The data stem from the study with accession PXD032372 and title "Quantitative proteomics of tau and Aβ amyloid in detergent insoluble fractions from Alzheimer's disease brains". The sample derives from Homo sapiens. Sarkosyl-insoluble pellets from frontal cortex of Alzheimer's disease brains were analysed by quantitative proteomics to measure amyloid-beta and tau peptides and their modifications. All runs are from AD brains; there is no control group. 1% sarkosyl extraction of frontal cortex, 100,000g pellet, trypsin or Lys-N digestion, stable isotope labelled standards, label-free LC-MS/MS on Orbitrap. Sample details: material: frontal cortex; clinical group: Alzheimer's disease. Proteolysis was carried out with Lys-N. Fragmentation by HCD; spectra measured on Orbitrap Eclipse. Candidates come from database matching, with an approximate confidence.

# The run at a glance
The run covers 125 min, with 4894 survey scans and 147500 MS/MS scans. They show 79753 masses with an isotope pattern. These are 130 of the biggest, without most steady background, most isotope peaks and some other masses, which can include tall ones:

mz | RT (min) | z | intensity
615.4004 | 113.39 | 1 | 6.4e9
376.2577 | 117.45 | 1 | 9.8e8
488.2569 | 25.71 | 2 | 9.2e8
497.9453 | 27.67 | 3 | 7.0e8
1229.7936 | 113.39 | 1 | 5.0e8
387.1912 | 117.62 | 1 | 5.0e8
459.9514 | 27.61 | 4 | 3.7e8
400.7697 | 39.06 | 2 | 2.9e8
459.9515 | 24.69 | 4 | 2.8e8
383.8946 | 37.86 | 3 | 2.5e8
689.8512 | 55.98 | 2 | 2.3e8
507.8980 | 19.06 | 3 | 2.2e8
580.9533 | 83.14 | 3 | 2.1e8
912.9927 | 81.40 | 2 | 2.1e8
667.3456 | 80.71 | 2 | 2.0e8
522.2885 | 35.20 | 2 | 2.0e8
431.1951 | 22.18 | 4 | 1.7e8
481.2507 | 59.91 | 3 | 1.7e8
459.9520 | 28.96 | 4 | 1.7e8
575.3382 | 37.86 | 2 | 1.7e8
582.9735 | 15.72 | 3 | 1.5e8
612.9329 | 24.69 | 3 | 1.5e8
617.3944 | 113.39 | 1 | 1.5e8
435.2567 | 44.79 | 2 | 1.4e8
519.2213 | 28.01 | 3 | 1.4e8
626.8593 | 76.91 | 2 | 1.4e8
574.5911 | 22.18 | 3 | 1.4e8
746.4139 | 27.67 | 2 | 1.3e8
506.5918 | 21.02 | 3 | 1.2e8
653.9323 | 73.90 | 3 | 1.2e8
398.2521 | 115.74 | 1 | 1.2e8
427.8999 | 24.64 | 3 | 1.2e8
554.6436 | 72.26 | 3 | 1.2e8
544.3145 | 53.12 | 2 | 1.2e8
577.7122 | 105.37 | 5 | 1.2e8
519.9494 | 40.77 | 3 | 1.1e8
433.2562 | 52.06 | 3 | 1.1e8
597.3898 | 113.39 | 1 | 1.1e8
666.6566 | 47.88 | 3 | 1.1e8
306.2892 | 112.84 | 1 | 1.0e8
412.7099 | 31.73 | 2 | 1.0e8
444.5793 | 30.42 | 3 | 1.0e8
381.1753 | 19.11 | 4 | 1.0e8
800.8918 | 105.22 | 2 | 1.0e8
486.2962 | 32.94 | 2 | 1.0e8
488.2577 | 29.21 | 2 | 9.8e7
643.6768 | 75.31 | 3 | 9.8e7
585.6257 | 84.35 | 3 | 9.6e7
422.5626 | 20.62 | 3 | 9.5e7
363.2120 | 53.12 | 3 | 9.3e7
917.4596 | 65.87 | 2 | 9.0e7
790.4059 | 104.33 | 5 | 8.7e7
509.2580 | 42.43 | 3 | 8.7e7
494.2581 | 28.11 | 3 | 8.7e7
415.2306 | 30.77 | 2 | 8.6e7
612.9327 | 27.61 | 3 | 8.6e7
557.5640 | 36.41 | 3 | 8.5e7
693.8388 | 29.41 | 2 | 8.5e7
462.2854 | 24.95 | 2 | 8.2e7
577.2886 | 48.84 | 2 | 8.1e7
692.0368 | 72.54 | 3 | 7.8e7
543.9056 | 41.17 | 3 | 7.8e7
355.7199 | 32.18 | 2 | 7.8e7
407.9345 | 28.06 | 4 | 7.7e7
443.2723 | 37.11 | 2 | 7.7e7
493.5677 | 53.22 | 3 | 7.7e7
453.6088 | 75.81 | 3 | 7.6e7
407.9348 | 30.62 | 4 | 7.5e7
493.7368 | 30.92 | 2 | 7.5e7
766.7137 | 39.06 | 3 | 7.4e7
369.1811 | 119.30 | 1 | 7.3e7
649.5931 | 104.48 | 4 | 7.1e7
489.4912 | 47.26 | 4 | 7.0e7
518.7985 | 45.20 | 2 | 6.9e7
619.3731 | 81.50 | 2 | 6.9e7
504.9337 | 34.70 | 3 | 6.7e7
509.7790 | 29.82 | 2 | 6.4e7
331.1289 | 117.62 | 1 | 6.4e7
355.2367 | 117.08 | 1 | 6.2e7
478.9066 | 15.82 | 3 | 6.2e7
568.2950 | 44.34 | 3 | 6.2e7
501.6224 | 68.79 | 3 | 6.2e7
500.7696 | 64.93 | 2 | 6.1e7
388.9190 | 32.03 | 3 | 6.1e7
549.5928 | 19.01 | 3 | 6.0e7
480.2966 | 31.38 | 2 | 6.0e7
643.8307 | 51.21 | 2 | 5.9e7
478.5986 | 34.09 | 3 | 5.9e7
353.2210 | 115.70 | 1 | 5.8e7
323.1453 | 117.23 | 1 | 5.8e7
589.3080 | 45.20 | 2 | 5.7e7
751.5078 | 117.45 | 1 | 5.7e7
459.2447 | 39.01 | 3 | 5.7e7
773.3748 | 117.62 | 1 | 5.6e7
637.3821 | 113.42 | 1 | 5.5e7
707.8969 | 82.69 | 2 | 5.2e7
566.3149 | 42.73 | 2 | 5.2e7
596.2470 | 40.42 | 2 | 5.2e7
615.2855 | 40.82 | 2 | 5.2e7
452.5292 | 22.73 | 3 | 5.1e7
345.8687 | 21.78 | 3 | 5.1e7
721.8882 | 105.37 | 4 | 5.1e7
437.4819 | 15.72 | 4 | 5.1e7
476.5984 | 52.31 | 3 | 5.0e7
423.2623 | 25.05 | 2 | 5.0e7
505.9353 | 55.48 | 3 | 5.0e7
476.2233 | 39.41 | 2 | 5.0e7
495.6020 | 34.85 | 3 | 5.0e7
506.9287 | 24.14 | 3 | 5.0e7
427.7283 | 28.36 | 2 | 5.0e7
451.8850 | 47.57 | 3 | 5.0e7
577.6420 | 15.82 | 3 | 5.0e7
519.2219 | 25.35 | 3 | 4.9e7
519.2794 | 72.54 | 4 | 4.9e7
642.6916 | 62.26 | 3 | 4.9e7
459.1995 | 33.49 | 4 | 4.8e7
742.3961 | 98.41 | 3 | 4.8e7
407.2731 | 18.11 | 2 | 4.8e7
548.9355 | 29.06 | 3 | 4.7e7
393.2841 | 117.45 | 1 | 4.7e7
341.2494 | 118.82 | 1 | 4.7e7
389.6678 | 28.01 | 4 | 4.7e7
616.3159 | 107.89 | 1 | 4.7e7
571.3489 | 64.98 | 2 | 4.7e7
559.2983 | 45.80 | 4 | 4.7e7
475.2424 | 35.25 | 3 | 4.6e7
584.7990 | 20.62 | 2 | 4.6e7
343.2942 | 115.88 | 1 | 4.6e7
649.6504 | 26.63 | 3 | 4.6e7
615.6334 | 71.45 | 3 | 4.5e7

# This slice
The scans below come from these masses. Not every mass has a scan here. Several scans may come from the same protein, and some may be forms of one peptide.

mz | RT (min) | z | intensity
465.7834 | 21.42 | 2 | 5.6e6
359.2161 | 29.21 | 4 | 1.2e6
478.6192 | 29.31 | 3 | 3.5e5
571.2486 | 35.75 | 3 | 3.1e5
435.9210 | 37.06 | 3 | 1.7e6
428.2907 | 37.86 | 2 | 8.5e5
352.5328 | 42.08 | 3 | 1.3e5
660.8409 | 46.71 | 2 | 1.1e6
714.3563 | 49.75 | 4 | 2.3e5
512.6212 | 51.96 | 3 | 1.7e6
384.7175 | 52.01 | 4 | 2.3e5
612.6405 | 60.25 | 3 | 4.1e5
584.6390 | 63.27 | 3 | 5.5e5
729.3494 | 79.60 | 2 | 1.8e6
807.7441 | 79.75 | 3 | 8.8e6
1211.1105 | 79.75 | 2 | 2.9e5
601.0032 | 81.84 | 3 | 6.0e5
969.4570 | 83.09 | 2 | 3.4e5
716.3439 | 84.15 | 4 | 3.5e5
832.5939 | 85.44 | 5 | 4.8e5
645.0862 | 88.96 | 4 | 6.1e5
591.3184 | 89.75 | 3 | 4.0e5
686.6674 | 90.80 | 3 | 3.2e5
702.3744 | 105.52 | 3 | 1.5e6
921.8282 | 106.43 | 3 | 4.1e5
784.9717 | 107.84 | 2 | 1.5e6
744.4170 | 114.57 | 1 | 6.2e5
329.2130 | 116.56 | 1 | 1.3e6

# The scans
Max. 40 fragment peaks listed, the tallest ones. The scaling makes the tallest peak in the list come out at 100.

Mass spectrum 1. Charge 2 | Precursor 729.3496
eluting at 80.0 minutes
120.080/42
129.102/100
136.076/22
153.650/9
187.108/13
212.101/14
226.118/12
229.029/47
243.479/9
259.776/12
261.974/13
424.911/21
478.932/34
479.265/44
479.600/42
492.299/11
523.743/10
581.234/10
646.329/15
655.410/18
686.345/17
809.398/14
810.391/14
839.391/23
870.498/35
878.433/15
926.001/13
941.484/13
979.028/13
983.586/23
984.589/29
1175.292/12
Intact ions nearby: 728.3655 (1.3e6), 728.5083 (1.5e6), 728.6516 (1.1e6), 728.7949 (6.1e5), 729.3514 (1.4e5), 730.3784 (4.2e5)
Proposed peptides: no peptide assigned

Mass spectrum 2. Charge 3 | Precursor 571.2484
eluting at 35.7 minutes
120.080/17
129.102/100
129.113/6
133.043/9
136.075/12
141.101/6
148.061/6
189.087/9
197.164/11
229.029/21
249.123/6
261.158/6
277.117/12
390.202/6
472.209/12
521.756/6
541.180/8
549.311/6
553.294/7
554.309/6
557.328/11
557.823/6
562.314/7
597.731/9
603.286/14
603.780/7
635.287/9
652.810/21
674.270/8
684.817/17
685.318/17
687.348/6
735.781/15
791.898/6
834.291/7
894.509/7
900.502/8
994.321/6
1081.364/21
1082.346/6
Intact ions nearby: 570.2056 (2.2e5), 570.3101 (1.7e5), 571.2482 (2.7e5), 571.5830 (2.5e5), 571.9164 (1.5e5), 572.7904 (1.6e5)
Proposed peptides:
1. KIFEISC(cam)C(cam)SDHRC(cam), firm, 99%
From: Sialate O-acetylesterase (SIAE, Q9HAT2)
Labelled peaks:
472.209  y_3
674.270  y_5
834.291  y_6
994.321  y_7
1081.364  y_8
541.180  y_8 2+
597.731  y_9 2+
735.781  y_11 2+
390.202  int. IFE
120.080  Imm-F
129.113  Imm-R
133.043  Imm-C(cam)

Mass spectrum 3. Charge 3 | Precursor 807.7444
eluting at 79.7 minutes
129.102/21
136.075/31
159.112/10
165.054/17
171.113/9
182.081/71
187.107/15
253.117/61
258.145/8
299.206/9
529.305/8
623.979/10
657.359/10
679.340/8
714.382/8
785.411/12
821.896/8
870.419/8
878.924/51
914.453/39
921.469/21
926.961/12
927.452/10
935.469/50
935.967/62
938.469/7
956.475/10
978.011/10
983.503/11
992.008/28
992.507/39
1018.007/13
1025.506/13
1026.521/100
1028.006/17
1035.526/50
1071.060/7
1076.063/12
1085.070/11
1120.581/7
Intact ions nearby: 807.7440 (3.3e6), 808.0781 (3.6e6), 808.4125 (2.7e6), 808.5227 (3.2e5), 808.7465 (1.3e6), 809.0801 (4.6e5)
Proposed peptides:
1. KAVTEQGAELSNEERNLLSVAY, firm, 99%
From: 14-3-3 protein theta (YWHAQ, P27348)
Labelled peaks:
182.081  y_1
253.117  y_2
299.206  b_3
529.305  b_5
657.359  b_6
714.382  b_7
785.411  b_8
914.453  b_9
679.340  b_13 2+
821.896  b_15 2+
878.924  b_16 2+
935.469  b_17 2+
992.008  b_18 2+
1035.526  b_19 2+
1085.070  b_20 2+
1120.581  b_21 2+
938.469  y_17-NH3 2+
870.419  b_16-NH3 2+
926.961  b_17-NH3 2+
983.503  b_18-NH3 2+
1026.521  b_19-H2O 2+
1076.063  b_20-H2O 2+
159.112  int. SV-CO
171.113  int. AV
187.107  int. SV
258.145  int. SVA
136.075  Imm-Y
935.967  b_17 2+ iso1
992.507  b_18 2+ iso1

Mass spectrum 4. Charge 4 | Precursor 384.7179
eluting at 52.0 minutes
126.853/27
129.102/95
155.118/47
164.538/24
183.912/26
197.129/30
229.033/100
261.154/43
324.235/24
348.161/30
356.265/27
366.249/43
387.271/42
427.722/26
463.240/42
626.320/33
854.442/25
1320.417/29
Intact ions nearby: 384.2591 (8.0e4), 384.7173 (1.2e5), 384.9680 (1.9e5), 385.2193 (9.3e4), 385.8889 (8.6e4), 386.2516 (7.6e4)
Proposed peptides:
1. KLGAQLADLHLDNK, good, 90%
From: Ketosamine-3-kinase (FN3KRP, Q9HA64)
Labelled peaks:
261.154  y_2
626.320  y_5
854.442  y_7
427.722  y_7 2+
463.240  y_8 2+
129.102  y_1-H2O

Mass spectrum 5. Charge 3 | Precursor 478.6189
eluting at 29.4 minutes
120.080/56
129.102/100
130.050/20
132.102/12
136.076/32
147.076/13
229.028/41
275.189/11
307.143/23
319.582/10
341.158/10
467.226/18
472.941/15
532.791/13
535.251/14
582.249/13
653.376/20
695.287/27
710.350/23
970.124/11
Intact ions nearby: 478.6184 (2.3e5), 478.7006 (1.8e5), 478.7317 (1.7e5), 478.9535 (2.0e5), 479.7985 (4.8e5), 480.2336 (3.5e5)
Proposed peptides:
1. KKLQLIKDYRE, firm, 99%
From: 14-3-3 protein theta (YWHAQ, P27348)
Labelled peaks:
467.226  y_3
582.249  y_4
710.350  y_5
532.791  y_8 2+
653.376  y_10 2+
129.102  b_2 2+
130.050  y_1-H2O
472.941  precursor-NH3 3+
136.076  Imm-Y

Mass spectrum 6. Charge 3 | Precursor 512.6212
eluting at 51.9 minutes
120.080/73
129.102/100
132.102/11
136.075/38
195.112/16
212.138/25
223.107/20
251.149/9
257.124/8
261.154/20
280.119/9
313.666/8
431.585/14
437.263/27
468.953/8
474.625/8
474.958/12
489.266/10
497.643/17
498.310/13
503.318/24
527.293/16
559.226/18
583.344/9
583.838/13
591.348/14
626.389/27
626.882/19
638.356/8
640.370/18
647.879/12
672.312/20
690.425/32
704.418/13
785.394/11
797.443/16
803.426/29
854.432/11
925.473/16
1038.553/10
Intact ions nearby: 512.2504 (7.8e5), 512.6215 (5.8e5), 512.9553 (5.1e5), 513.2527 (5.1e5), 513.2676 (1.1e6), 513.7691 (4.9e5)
Proposed peptides:
1. KLGAQLADLHLDNK, good, 90%
From: Ketosamine-3-kinase (FN3KRP, Q9HA64)
Labelled peaks:
261.154  y_2
489.266  y_4
313.666  y_5 2+
854.432  y_7
925.473  y_8
1038.553  y_9
797.443  b_8
638.356  b_12 2+
129.102  y_1-H2O

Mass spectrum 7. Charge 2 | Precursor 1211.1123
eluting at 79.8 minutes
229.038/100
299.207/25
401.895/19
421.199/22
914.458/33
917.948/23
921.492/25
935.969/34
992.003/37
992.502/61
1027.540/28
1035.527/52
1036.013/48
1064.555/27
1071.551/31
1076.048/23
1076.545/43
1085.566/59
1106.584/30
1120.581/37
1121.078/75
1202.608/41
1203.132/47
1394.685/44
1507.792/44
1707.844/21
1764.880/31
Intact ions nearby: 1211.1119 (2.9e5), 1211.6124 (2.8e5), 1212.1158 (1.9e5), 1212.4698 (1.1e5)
The same neutral mass as scan 3, at another charge and at about the same time. The peaks in common include scan 3's b_3, b_9, b_18 2+, b_19 2+ and b_21 2+.
Proposed peptides:
1. KAVTEQGAELSNEERNLLSVAY, good, 90%
From: 14-3-3 protein theta (YWHAQ, P27348)
Labelled peaks:
1064.555  y_9
1394.685  y_12
1507.792  y_13
1707.844  y_15
1764.880  y_16
299.207  b_3
914.458  b_9
1027.540  b_10
992.003  b_18 2+
1035.527  b_19 2+
1120.581  b_21 2+
1076.048  b_20-H2O 2+
1076.545  b_20-NH3 2+
1202.608  precursor-NH3 2+
992.502  b_18 2+ iso1
1121.078  b_21 2+ iso1

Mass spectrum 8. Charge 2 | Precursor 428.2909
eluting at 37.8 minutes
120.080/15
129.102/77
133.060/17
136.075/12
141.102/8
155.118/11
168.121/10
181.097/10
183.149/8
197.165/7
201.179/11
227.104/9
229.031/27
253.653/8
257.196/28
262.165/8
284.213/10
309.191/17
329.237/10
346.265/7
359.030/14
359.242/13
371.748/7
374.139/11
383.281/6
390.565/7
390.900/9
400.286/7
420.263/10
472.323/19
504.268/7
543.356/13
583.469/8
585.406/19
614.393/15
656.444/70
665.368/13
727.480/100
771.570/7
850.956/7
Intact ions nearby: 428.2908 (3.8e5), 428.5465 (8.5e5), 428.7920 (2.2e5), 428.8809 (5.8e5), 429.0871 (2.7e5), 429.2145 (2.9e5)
Proposed peptides:
1. KAAILARI, tentative, 55%
2. KAALLLRA, tentative, 40%
From: Stearoyl-CoA desaturase (SCD, O00767), if the peptide is right
Labelled peaks for the leading candidate:
359.242  y_3
472.323  y_4
585.406  y_5
656.444  y_6
727.480  y_7

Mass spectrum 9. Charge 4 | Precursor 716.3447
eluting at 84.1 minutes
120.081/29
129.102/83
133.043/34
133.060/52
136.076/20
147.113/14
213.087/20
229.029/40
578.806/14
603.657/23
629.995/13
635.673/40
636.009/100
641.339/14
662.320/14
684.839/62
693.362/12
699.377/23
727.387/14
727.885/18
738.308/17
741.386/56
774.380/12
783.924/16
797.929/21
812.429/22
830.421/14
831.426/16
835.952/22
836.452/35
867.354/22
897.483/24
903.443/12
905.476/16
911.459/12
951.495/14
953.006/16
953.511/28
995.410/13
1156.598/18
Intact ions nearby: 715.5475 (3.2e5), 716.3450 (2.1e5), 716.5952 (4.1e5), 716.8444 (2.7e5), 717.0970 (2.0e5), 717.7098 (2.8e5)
Proposed peptides:
1. KGLDWVKEEAPDILC(cam)LQETKC(cam)SEN, good, 90%
From: DNA repair nuclease/redox regulator APEX1 (APEX1, P27695)
Labelled peaks:
133.060  y_1
738.308  y_6
867.354  y_7
995.410  y_8
699.377  b_6
1156.598  b_10
578.806  b_10 2+
684.839  b_12 2+
741.386  b_13 2+
797.929  b_14 2+
133.043  Imm-C(cam)

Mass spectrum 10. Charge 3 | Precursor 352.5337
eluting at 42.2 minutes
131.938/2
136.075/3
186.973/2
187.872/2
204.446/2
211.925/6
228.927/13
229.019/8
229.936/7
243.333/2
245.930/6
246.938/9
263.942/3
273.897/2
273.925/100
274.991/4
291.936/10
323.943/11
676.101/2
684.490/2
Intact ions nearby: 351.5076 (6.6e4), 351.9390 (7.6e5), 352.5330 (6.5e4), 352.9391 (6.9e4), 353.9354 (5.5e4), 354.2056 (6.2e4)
Proposed peptides: not identified

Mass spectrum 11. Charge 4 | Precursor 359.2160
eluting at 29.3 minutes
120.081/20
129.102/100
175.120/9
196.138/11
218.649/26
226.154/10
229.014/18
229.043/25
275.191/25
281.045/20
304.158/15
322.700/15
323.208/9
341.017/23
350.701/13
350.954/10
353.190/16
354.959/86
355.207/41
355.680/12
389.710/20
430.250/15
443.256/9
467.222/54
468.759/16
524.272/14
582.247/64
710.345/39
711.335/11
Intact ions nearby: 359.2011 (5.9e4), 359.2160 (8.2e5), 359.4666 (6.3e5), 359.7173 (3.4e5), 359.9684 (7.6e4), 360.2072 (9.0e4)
The same neutral mass as scan 5, in a different charge state and at about the same time. Shared peaks include that scan's b_2 2+, y_3, y_4 and y_5.
Proposed peptides:
1. KKLQLIKDYRE, firm, 99%
From: 14-3-3 protein theta (YWHAQ, P27348)
Labelled peaks:
304.158  y_2
467.222  y_3
582.247  y_4
710.345  y_5
355.680  y_5 2+
468.759  y_7 2+
129.102  b_2 2+
524.272  y_8-NH3 2+
354.959  precursor-NH3 4+
355.207  precursor-NH3 4+ iso1

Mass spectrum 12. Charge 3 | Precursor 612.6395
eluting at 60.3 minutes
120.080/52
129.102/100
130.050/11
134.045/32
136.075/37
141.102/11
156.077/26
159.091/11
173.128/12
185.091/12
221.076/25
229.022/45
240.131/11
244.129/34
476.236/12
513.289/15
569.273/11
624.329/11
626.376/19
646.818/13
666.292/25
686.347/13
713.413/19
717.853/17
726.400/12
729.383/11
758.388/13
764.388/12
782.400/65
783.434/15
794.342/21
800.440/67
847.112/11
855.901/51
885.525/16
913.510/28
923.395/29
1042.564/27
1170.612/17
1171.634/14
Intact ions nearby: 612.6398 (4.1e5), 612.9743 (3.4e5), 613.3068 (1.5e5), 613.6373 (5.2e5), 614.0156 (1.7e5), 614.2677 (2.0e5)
Proposed peptides:
1. AWRVISSIEQKTDTSD, firm, 99%
From: 14-3-3 protein theta (YWHAQ, P27348)
Labelled peaks:
134.045  y_1
221.076  y_2
666.292  y_6
794.342  y_7
923.395  y_8
513.289  b_4
626.376  b_5
713.413  b_6
800.440  b_7
913.510  b_8
1042.564  b_9
1170.612  b_10
885.525  a_8
159.091  Imm-W

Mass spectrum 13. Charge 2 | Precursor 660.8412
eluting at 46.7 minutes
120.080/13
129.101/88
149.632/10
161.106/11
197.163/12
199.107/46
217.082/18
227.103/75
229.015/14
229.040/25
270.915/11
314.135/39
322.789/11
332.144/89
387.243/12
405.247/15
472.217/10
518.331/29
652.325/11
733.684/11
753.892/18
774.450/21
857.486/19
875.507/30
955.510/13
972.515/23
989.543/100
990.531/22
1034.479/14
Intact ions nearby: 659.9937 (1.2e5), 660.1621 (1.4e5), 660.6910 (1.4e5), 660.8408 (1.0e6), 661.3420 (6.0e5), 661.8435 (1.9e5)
Proposed peptides:
1. KYLIANATNPES, good, 90%
From: 14-3-3 protein theta (YWHAQ, P27348)
Labelled peaks:
332.144  y_3
405.247  b_3
518.331  b_4
774.450  b_7
875.507  b_8
989.543  b_9
217.082  y_2-H2O
314.135  y_3-H2O
387.243  b_3-H2O
857.486  b_8-H2O
972.515  b_9-NH3
652.325  precursor-NH3 2+
199.107  int. PE-CO
227.103  int. PE

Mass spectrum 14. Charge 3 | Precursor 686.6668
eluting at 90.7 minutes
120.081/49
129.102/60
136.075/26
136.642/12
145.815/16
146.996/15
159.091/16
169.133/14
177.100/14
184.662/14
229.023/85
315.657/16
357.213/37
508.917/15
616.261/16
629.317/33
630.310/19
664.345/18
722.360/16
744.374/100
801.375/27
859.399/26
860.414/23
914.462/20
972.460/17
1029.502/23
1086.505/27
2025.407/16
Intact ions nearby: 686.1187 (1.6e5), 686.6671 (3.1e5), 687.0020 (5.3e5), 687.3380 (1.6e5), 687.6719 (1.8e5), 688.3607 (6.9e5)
Proposed peptides:
1. KEVWEELDGLDPNRFNP, good, 90%
From: Nucleobindin-1 (NUCB1, Q02818)
Labelled peaks:
744.374  y_6
859.399  y_7
629.317  y_11 2+
357.213  b_3
801.375  b_6
914.462  b_7
1029.502  b_8
1086.505  b_9
630.310  y_5-NH3
315.657  y_5-NH3 2+
120.081  Imm-F
159.091  Imm-W

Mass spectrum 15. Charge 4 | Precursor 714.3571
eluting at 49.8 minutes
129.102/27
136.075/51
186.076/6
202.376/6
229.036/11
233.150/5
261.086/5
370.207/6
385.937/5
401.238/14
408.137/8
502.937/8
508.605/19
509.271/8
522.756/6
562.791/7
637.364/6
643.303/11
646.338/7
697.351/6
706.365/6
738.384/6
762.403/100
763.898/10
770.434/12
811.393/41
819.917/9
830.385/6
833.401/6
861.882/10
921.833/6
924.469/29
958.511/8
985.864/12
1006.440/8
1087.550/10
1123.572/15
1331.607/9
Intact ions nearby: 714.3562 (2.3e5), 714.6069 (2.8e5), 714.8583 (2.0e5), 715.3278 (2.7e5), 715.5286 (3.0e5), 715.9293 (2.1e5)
Proposed peptides:
1. KEAAGEGPALYEDPPDQKTSPSGKPATL, good, 90%
From: DNA repair nuclease/redox regulator APEX1 (APEX1, P27695)
Labelled peaks:
233.150  y_2
401.238  y_4
770.434  y_8
958.511  y_10
762.403  y_15 2+
508.605  y_15 3+
819.917  y_16 2+
643.303  b_7
811.393  b_9
924.469  b_10
1087.550  b_11
1331.607  b_13
370.207  int. PSGK
408.137  int. YED
136.075  Imm-Y

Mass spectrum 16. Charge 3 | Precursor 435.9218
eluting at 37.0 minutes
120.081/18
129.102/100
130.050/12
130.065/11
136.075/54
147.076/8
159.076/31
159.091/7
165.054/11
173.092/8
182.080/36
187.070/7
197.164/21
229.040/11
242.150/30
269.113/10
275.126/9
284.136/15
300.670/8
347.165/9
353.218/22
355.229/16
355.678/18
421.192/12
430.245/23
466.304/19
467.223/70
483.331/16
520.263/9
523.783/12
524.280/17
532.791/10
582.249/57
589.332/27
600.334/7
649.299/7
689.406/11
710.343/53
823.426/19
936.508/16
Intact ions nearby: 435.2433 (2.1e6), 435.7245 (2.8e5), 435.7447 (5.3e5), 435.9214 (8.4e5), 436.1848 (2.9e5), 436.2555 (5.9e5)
Against scan 5, this peptide measures about 128.09 Da lighter. The peaks in common include scan 5's y_3, y_4, y_5 and y_8 2+. Shifted by that mass, divided by the ion's charge: scan 5's y_10 2+ to 589.332 (y_9 2+ here).
Proposed peptides:
1. KLQLIKDYRE, firm, 99%
From: 14-3-3 protein theta (YWHAQ, P27348)
Labelled peaks:
467.223  y_3
582.249  y_4
710.343  y_5
355.678  y_5 2+
823.426  y_6
936.508  y_7
532.791  y_8 2+
589.332  y_9 2+
483.331  b_4
130.050  y_1-H2O
347.165  y_5-NH3 2+
523.783  y_8-H2O 2+
524.280  y_8-NH3 2+
353.218  b_3-NH3
466.304  b_4-NH3
430.245  precursor-NH3 3+
242.150  int. LQ
136.075  Imm-Y

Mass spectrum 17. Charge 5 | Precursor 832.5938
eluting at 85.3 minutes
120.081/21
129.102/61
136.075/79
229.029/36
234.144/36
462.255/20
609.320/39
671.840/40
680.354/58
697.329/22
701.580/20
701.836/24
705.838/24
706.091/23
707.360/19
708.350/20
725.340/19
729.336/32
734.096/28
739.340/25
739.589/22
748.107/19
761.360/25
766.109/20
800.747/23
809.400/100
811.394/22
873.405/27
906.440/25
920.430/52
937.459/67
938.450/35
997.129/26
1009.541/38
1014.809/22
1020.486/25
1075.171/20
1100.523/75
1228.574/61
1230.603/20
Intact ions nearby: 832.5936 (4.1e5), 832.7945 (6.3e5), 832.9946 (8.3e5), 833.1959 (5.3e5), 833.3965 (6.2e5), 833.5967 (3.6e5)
Proposed peptides:
1. KGDYFRYLAEVAC(cam)GDDRKQTIDNSQGAYQEAFDISK, good, 90%
From: 14-3-3 protein theta (YWHAQ, P27348)
Labelled peaks:
234.144  y_2
462.255  y_4
609.320  y_5
680.354  y_6
809.400  y_7
937.459  y_8
1100.523  y_9
1228.574  y_11
671.840  b_11 2+
707.360  b_12 2+
873.405  b_15 2+
1020.486  b_27 3+
129.102  y_1-H2O
920.430  y_8-NH3
120.081  Imm-F
136.075  Imm-Y

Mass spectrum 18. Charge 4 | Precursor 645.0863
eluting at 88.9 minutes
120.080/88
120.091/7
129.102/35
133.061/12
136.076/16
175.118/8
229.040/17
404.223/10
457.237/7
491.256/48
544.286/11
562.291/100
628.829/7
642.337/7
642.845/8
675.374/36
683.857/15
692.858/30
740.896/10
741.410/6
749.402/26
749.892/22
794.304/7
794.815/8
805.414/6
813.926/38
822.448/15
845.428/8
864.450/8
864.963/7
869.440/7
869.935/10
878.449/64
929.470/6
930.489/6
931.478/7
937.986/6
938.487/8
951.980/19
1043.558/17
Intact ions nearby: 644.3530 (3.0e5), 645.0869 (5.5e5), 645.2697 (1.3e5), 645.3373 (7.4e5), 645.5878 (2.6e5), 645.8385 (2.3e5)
Proposed peptides:
1. KNVDTNQDRLVTLEEFLASTQR, firm, 99%
From: Nucleobindin-1 (NUCB1, Q02818)
Labelled peaks:
175.118  y_1
404.223  y_3
491.256  y_4
562.291  y_5
675.374  y_6
822.448  y_7
457.237  b_4
642.337  b_11 2+
692.858  b_12 2+
749.402  b_13 2+
813.926  b_14 2+
878.449  b_15 2+
951.980  b_16 2+
544.286  y_5-H2O
805.414  y_7-NH3
683.857  b_12-H2O 2+
740.896  b_13-NH3 2+
869.440  b_15-H2O 2+
869.935  b_15-NH3 2+
120.080  Imm-F

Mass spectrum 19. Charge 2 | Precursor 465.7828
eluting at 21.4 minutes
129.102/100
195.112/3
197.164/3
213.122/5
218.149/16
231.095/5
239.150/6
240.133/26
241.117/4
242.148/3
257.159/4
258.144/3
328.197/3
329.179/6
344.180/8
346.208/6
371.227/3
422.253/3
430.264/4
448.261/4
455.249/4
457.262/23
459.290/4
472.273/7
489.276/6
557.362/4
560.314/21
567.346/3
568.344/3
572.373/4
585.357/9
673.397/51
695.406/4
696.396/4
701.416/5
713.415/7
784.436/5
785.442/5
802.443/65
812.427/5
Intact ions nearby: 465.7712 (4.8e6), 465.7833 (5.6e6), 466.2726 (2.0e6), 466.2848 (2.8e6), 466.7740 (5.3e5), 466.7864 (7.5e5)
Proposed peptides:
1. KTELIQKA, firm, 99%
From: 14-3-3 protein theta (YWHAQ, P27348)
Labelled peaks:
218.149  y_2
346.208  y_3
459.290  y_4
572.373  y_5
701.416  y_6
472.273  b_4
585.357  b_5
713.415  b_6
328.197  y_3-H2O
329.179  y_3-NH3
785.442  y_7-NH3
213.122  b_2-NH3
455.249  b_4-NH3
567.346  b_5-H2O
695.406  b_6-H2O
696.396  b_6-NH3
557.362  a_5
344.180  int. TEL
457.262  int. TELI

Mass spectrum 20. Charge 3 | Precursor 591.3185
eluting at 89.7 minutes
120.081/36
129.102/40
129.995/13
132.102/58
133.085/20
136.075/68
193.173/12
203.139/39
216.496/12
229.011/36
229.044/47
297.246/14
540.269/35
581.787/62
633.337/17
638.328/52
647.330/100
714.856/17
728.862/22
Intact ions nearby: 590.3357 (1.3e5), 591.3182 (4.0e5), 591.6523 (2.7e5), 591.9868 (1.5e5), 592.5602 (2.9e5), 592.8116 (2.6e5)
Proposed peptides:
1. KALGSDHC(cam)PITLYLAL, good, 90%
From: DNA repair nuclease/redox regulator APEX1 (APEX1, P27695)
Labelled peaks:
132.102  y_1
203.139  y_2
540.269  b_10 2+
647.330  b_12 2+
728.862  b_13 2+
581.787  b_11-H2O 2+
638.328  b_12-H2O 2+
136.075  Imm-Y

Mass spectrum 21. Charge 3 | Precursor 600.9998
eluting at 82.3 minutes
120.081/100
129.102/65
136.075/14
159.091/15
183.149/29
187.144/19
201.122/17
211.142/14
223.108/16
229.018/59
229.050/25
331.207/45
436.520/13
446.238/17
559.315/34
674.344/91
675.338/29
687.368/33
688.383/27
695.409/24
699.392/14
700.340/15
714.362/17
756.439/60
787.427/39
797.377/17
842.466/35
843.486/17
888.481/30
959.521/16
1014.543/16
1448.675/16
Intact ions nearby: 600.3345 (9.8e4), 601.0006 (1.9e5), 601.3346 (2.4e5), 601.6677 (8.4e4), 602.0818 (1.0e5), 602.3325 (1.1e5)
Proposed peptides:
1. KPGLPTTFATLDIDGVR, firm, 99%
From: Gephyrin (GPHN, Q9NQX3)
Labelled peaks:
331.207  y_3
446.238  y_4
559.315  y_5
674.344  y_6
787.427  y_7
888.481  y_8
959.521  y_9
695.409  b_7
842.466  b_8
1014.543  b_10
183.149  int. LP-CO
211.142  int. LP
120.081  Imm-F

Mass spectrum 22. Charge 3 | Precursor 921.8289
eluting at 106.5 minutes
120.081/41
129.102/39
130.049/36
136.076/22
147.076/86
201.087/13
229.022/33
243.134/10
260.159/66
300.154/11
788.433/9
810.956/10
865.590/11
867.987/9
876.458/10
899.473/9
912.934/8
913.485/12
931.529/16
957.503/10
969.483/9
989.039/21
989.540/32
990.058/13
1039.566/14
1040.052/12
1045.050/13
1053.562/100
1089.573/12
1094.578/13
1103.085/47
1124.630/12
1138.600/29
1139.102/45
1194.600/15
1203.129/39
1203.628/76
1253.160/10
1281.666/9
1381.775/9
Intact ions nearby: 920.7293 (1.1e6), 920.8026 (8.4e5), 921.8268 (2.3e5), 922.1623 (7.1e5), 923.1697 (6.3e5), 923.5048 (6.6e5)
Proposed peptides:
1. KLLNLGLITESQAHTLEDEVAEVLQ, good, 90%
From: Secretogranin-3 (SCG3, Q8WXD2)
Labelled peaks:
147.076  y_1
260.159  y_2
865.590  b_8
931.529  b_17 2+
989.039  b_18 2+
1053.562  b_19 2+
1103.085  b_20 2+
1138.600  b_21 2+
1203.129  b_22 2+
130.049  y_1-NH3
243.134  y_2-NH3
1139.102  y_21-H2O 2+
1253.160  y_23-NH3 2+
1045.050  b_19-NH3 2+
1094.578  b_20-NH3 2+
1194.600  b_22-NH3 2+
201.087  int. AE
300.154  int. EVA
989.540  b_18 2+ iso1
1203.628  b_22 2+ iso1

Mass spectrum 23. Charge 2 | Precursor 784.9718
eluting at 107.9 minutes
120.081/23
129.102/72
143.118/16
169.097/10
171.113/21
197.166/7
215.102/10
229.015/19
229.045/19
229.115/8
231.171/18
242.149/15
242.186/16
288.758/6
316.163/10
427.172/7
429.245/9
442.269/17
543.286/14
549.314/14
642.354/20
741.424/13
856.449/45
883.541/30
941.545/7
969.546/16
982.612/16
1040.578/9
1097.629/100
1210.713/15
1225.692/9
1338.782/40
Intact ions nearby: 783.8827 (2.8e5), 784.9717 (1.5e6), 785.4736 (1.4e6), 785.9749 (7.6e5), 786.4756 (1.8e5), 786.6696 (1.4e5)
Proposed peptides:
1. KIPAFLNVVDIAGLV, good, 90%
From: Obg-like ATPase 1 (OLA1, Q9NTK5)
Labelled peaks:
231.171  y_2
242.186  b_2
883.541  b_8
442.269  b_8 2+
982.612  b_9
1097.629  b_10
549.314  b_10 2+
1210.713  b_11
1338.782  b_13
143.118  int. GL-CO
169.097  int. PA
171.113  int. GL
215.102  int. VD
242.149  int. IAG
316.163  int. PAF
120.081  Imm-F

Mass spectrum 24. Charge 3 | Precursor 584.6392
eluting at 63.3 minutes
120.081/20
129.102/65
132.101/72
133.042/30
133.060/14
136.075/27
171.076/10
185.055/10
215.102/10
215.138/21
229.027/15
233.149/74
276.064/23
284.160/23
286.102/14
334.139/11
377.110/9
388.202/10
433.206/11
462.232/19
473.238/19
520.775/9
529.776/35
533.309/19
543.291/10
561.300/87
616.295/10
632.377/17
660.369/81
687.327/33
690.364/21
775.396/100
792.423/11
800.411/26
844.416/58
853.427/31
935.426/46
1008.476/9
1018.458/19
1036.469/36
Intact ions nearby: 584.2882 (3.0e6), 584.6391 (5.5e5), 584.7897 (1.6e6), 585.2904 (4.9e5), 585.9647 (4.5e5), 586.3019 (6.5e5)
Proposed peptides:
1. KAGTEEAIVYSDIDLK, good, 90%
From: Omega-amidase NIT2 (NIT2, Q9NQR4)
Labelled peaks:
690.364  y_6
853.427  y_7
616.295  b_6
687.327  b_7
800.411  b_8
129.102  y_1-H2O
120.081  b_3-H2O 2+
136.075  Imm-Y

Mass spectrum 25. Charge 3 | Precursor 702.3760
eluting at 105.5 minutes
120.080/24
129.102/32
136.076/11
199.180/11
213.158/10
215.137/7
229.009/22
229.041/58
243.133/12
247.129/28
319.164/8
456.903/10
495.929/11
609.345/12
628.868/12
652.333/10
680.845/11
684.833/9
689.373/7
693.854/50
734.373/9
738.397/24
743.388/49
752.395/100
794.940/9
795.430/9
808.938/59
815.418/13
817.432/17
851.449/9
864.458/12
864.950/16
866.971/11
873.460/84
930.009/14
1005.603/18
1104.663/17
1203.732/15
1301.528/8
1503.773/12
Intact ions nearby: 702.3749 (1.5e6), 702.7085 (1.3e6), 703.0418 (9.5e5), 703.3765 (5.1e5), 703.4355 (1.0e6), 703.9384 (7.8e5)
Proposed peptides:
1. KVESELRSIC(cam)TTVLELLD, good, 90%
From: 14-3-3 protein theta (YWHAQ, P27348)
Labelled peaks:
247.129  y_2
652.333  b_11 2+
1503.773  b_13
752.395  b_13 2+
808.938  b_14 2+
873.460  b_15 2+
930.009  b_16 2+
693.854  b_12-H2O 2+
743.388  b_13-H2O 2+
864.458  b_15-H2O 2+
864.950  b_15-NH3 2+
213.158  int. VL
243.133  int. EL

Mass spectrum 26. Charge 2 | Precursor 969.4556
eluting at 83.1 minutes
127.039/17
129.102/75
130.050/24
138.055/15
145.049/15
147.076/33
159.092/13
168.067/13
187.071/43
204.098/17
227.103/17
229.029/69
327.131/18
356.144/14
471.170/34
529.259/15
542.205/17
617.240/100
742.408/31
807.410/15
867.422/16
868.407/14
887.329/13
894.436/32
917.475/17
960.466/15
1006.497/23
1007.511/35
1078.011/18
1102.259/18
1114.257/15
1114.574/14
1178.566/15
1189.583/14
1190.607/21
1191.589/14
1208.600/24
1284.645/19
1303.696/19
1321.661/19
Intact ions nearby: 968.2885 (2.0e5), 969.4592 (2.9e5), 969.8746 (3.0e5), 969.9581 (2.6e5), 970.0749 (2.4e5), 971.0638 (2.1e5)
Proposed peptides:
1. KEC(cam)SIYLIGGSIPEEDAG, good, 90%
From: Omega-amidase NIT2 (NIT2, Q9NQR4)
Labelled peaks:
147.076  y_2
617.240  y_6
894.436  b_7
1007.511  b_8
1208.600  b_11
1321.661  b_12
1190.607  b_11-H2O
1191.589  b_11-NH3
960.466  precursor-H2O 2+
356.144  int. PEE
471.170  int. PEED
542.205  int. PEEDA

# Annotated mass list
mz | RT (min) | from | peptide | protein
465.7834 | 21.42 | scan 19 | KTELIQKA | YWHAQ
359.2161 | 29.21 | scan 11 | KKLQLIKDYRE | YWHAQ
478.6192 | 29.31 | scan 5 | KKLQLIKDYRE | YWHAQ
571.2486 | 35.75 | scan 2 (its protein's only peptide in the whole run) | KIFEISC(cam)C(cam)SDHRC(cam) | SIAE (rests on one peptide)
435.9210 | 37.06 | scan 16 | KLQLIKDYRE | YWHAQ
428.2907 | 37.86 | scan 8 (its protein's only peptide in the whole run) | KAAILARI (uncertain) | SCD, if the peptide is right (rests on one peptide)
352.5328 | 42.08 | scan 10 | unlabelled | -
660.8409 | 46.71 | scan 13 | KYLIANATNPES | YWHAQ
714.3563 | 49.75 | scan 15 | KEAAGEGPALYEDPPDQKTSPSGKPATL | APEX1
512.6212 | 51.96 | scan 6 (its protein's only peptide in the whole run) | KLGAQLADLHLDNK | FN3KRP (rests on one peptide)
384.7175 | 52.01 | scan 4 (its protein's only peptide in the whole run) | KLGAQLADLHLDNK | FN3KRP (rests on one peptide)
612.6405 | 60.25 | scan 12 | AWRVISSIEQKTDTSD | YWHAQ
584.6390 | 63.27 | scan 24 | KAGTEEAIVYSDIDLK | NIT2
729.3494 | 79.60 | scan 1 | unlabelled | -
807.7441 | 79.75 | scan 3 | KAVTEQGAELSNEERNLLSVAY | YWHAQ
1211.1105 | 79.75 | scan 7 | KAVTEQGAELSNEERNLLSVAY | YWHAQ
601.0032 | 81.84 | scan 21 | KPGLPTTFATLDIDGVR | GPHN
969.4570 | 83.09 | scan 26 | KEC(cam)SIYLIGGSIPEEDAG | NIT2
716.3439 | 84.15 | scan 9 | KGLDWVKEEAPDILC(cam)LQETKC(cam)SEN | APEX1
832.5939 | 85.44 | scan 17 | KGDYFRYLAEVAC(cam)GDDRKQTIDNSQGAYQEAFDISK | YWHAQ
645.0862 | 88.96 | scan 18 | KNVDTNQDRLVTLEEFLASTQR | NUCB1
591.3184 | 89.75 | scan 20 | KALGSDHC(cam)PITLYLAL | APEX1
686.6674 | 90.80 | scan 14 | KEVWEELDGLDPNRFNP | NUCB1
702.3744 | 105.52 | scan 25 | KVESELRSIC(cam)TTVLELLD | YWHAQ
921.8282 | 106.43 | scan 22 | KLLNLGLITESQAHTLEDEVAEVLQ | SCG3
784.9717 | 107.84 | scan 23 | KIPAFLNVVDIAGLV | OLA1
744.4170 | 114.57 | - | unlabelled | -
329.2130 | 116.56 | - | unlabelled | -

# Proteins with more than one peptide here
- Scans 3, 5, 7, 11, 12, 13, 16, 17, 19 and 25: 8 peptides of 14-3-3 protein theta (YWHAQ, P27348). These scans cover residues 3-10, 27-48, 58-114 and 122-157 of its 245 residues.
- Scans 9, 15 and 20: 3 peptides of DNA repair nuclease/redox regulator APEX1 (APEX1, P27695). These scans cover residues 35-62, 79-102 and 303-318 of its 318 residues.
- Scans 14 and 18: 2 peptides of Nucleobindin-1 (NUCB1, Q02818). These scans cover residues 229-245 and 302-323 of its 461 residues.
- Scans 24 and 26: 2 peptides of Omega-amidase NIT2 (NIT2, Q9NQR4). These scans cover residues 74-91 and 234-249 of its 276 residues.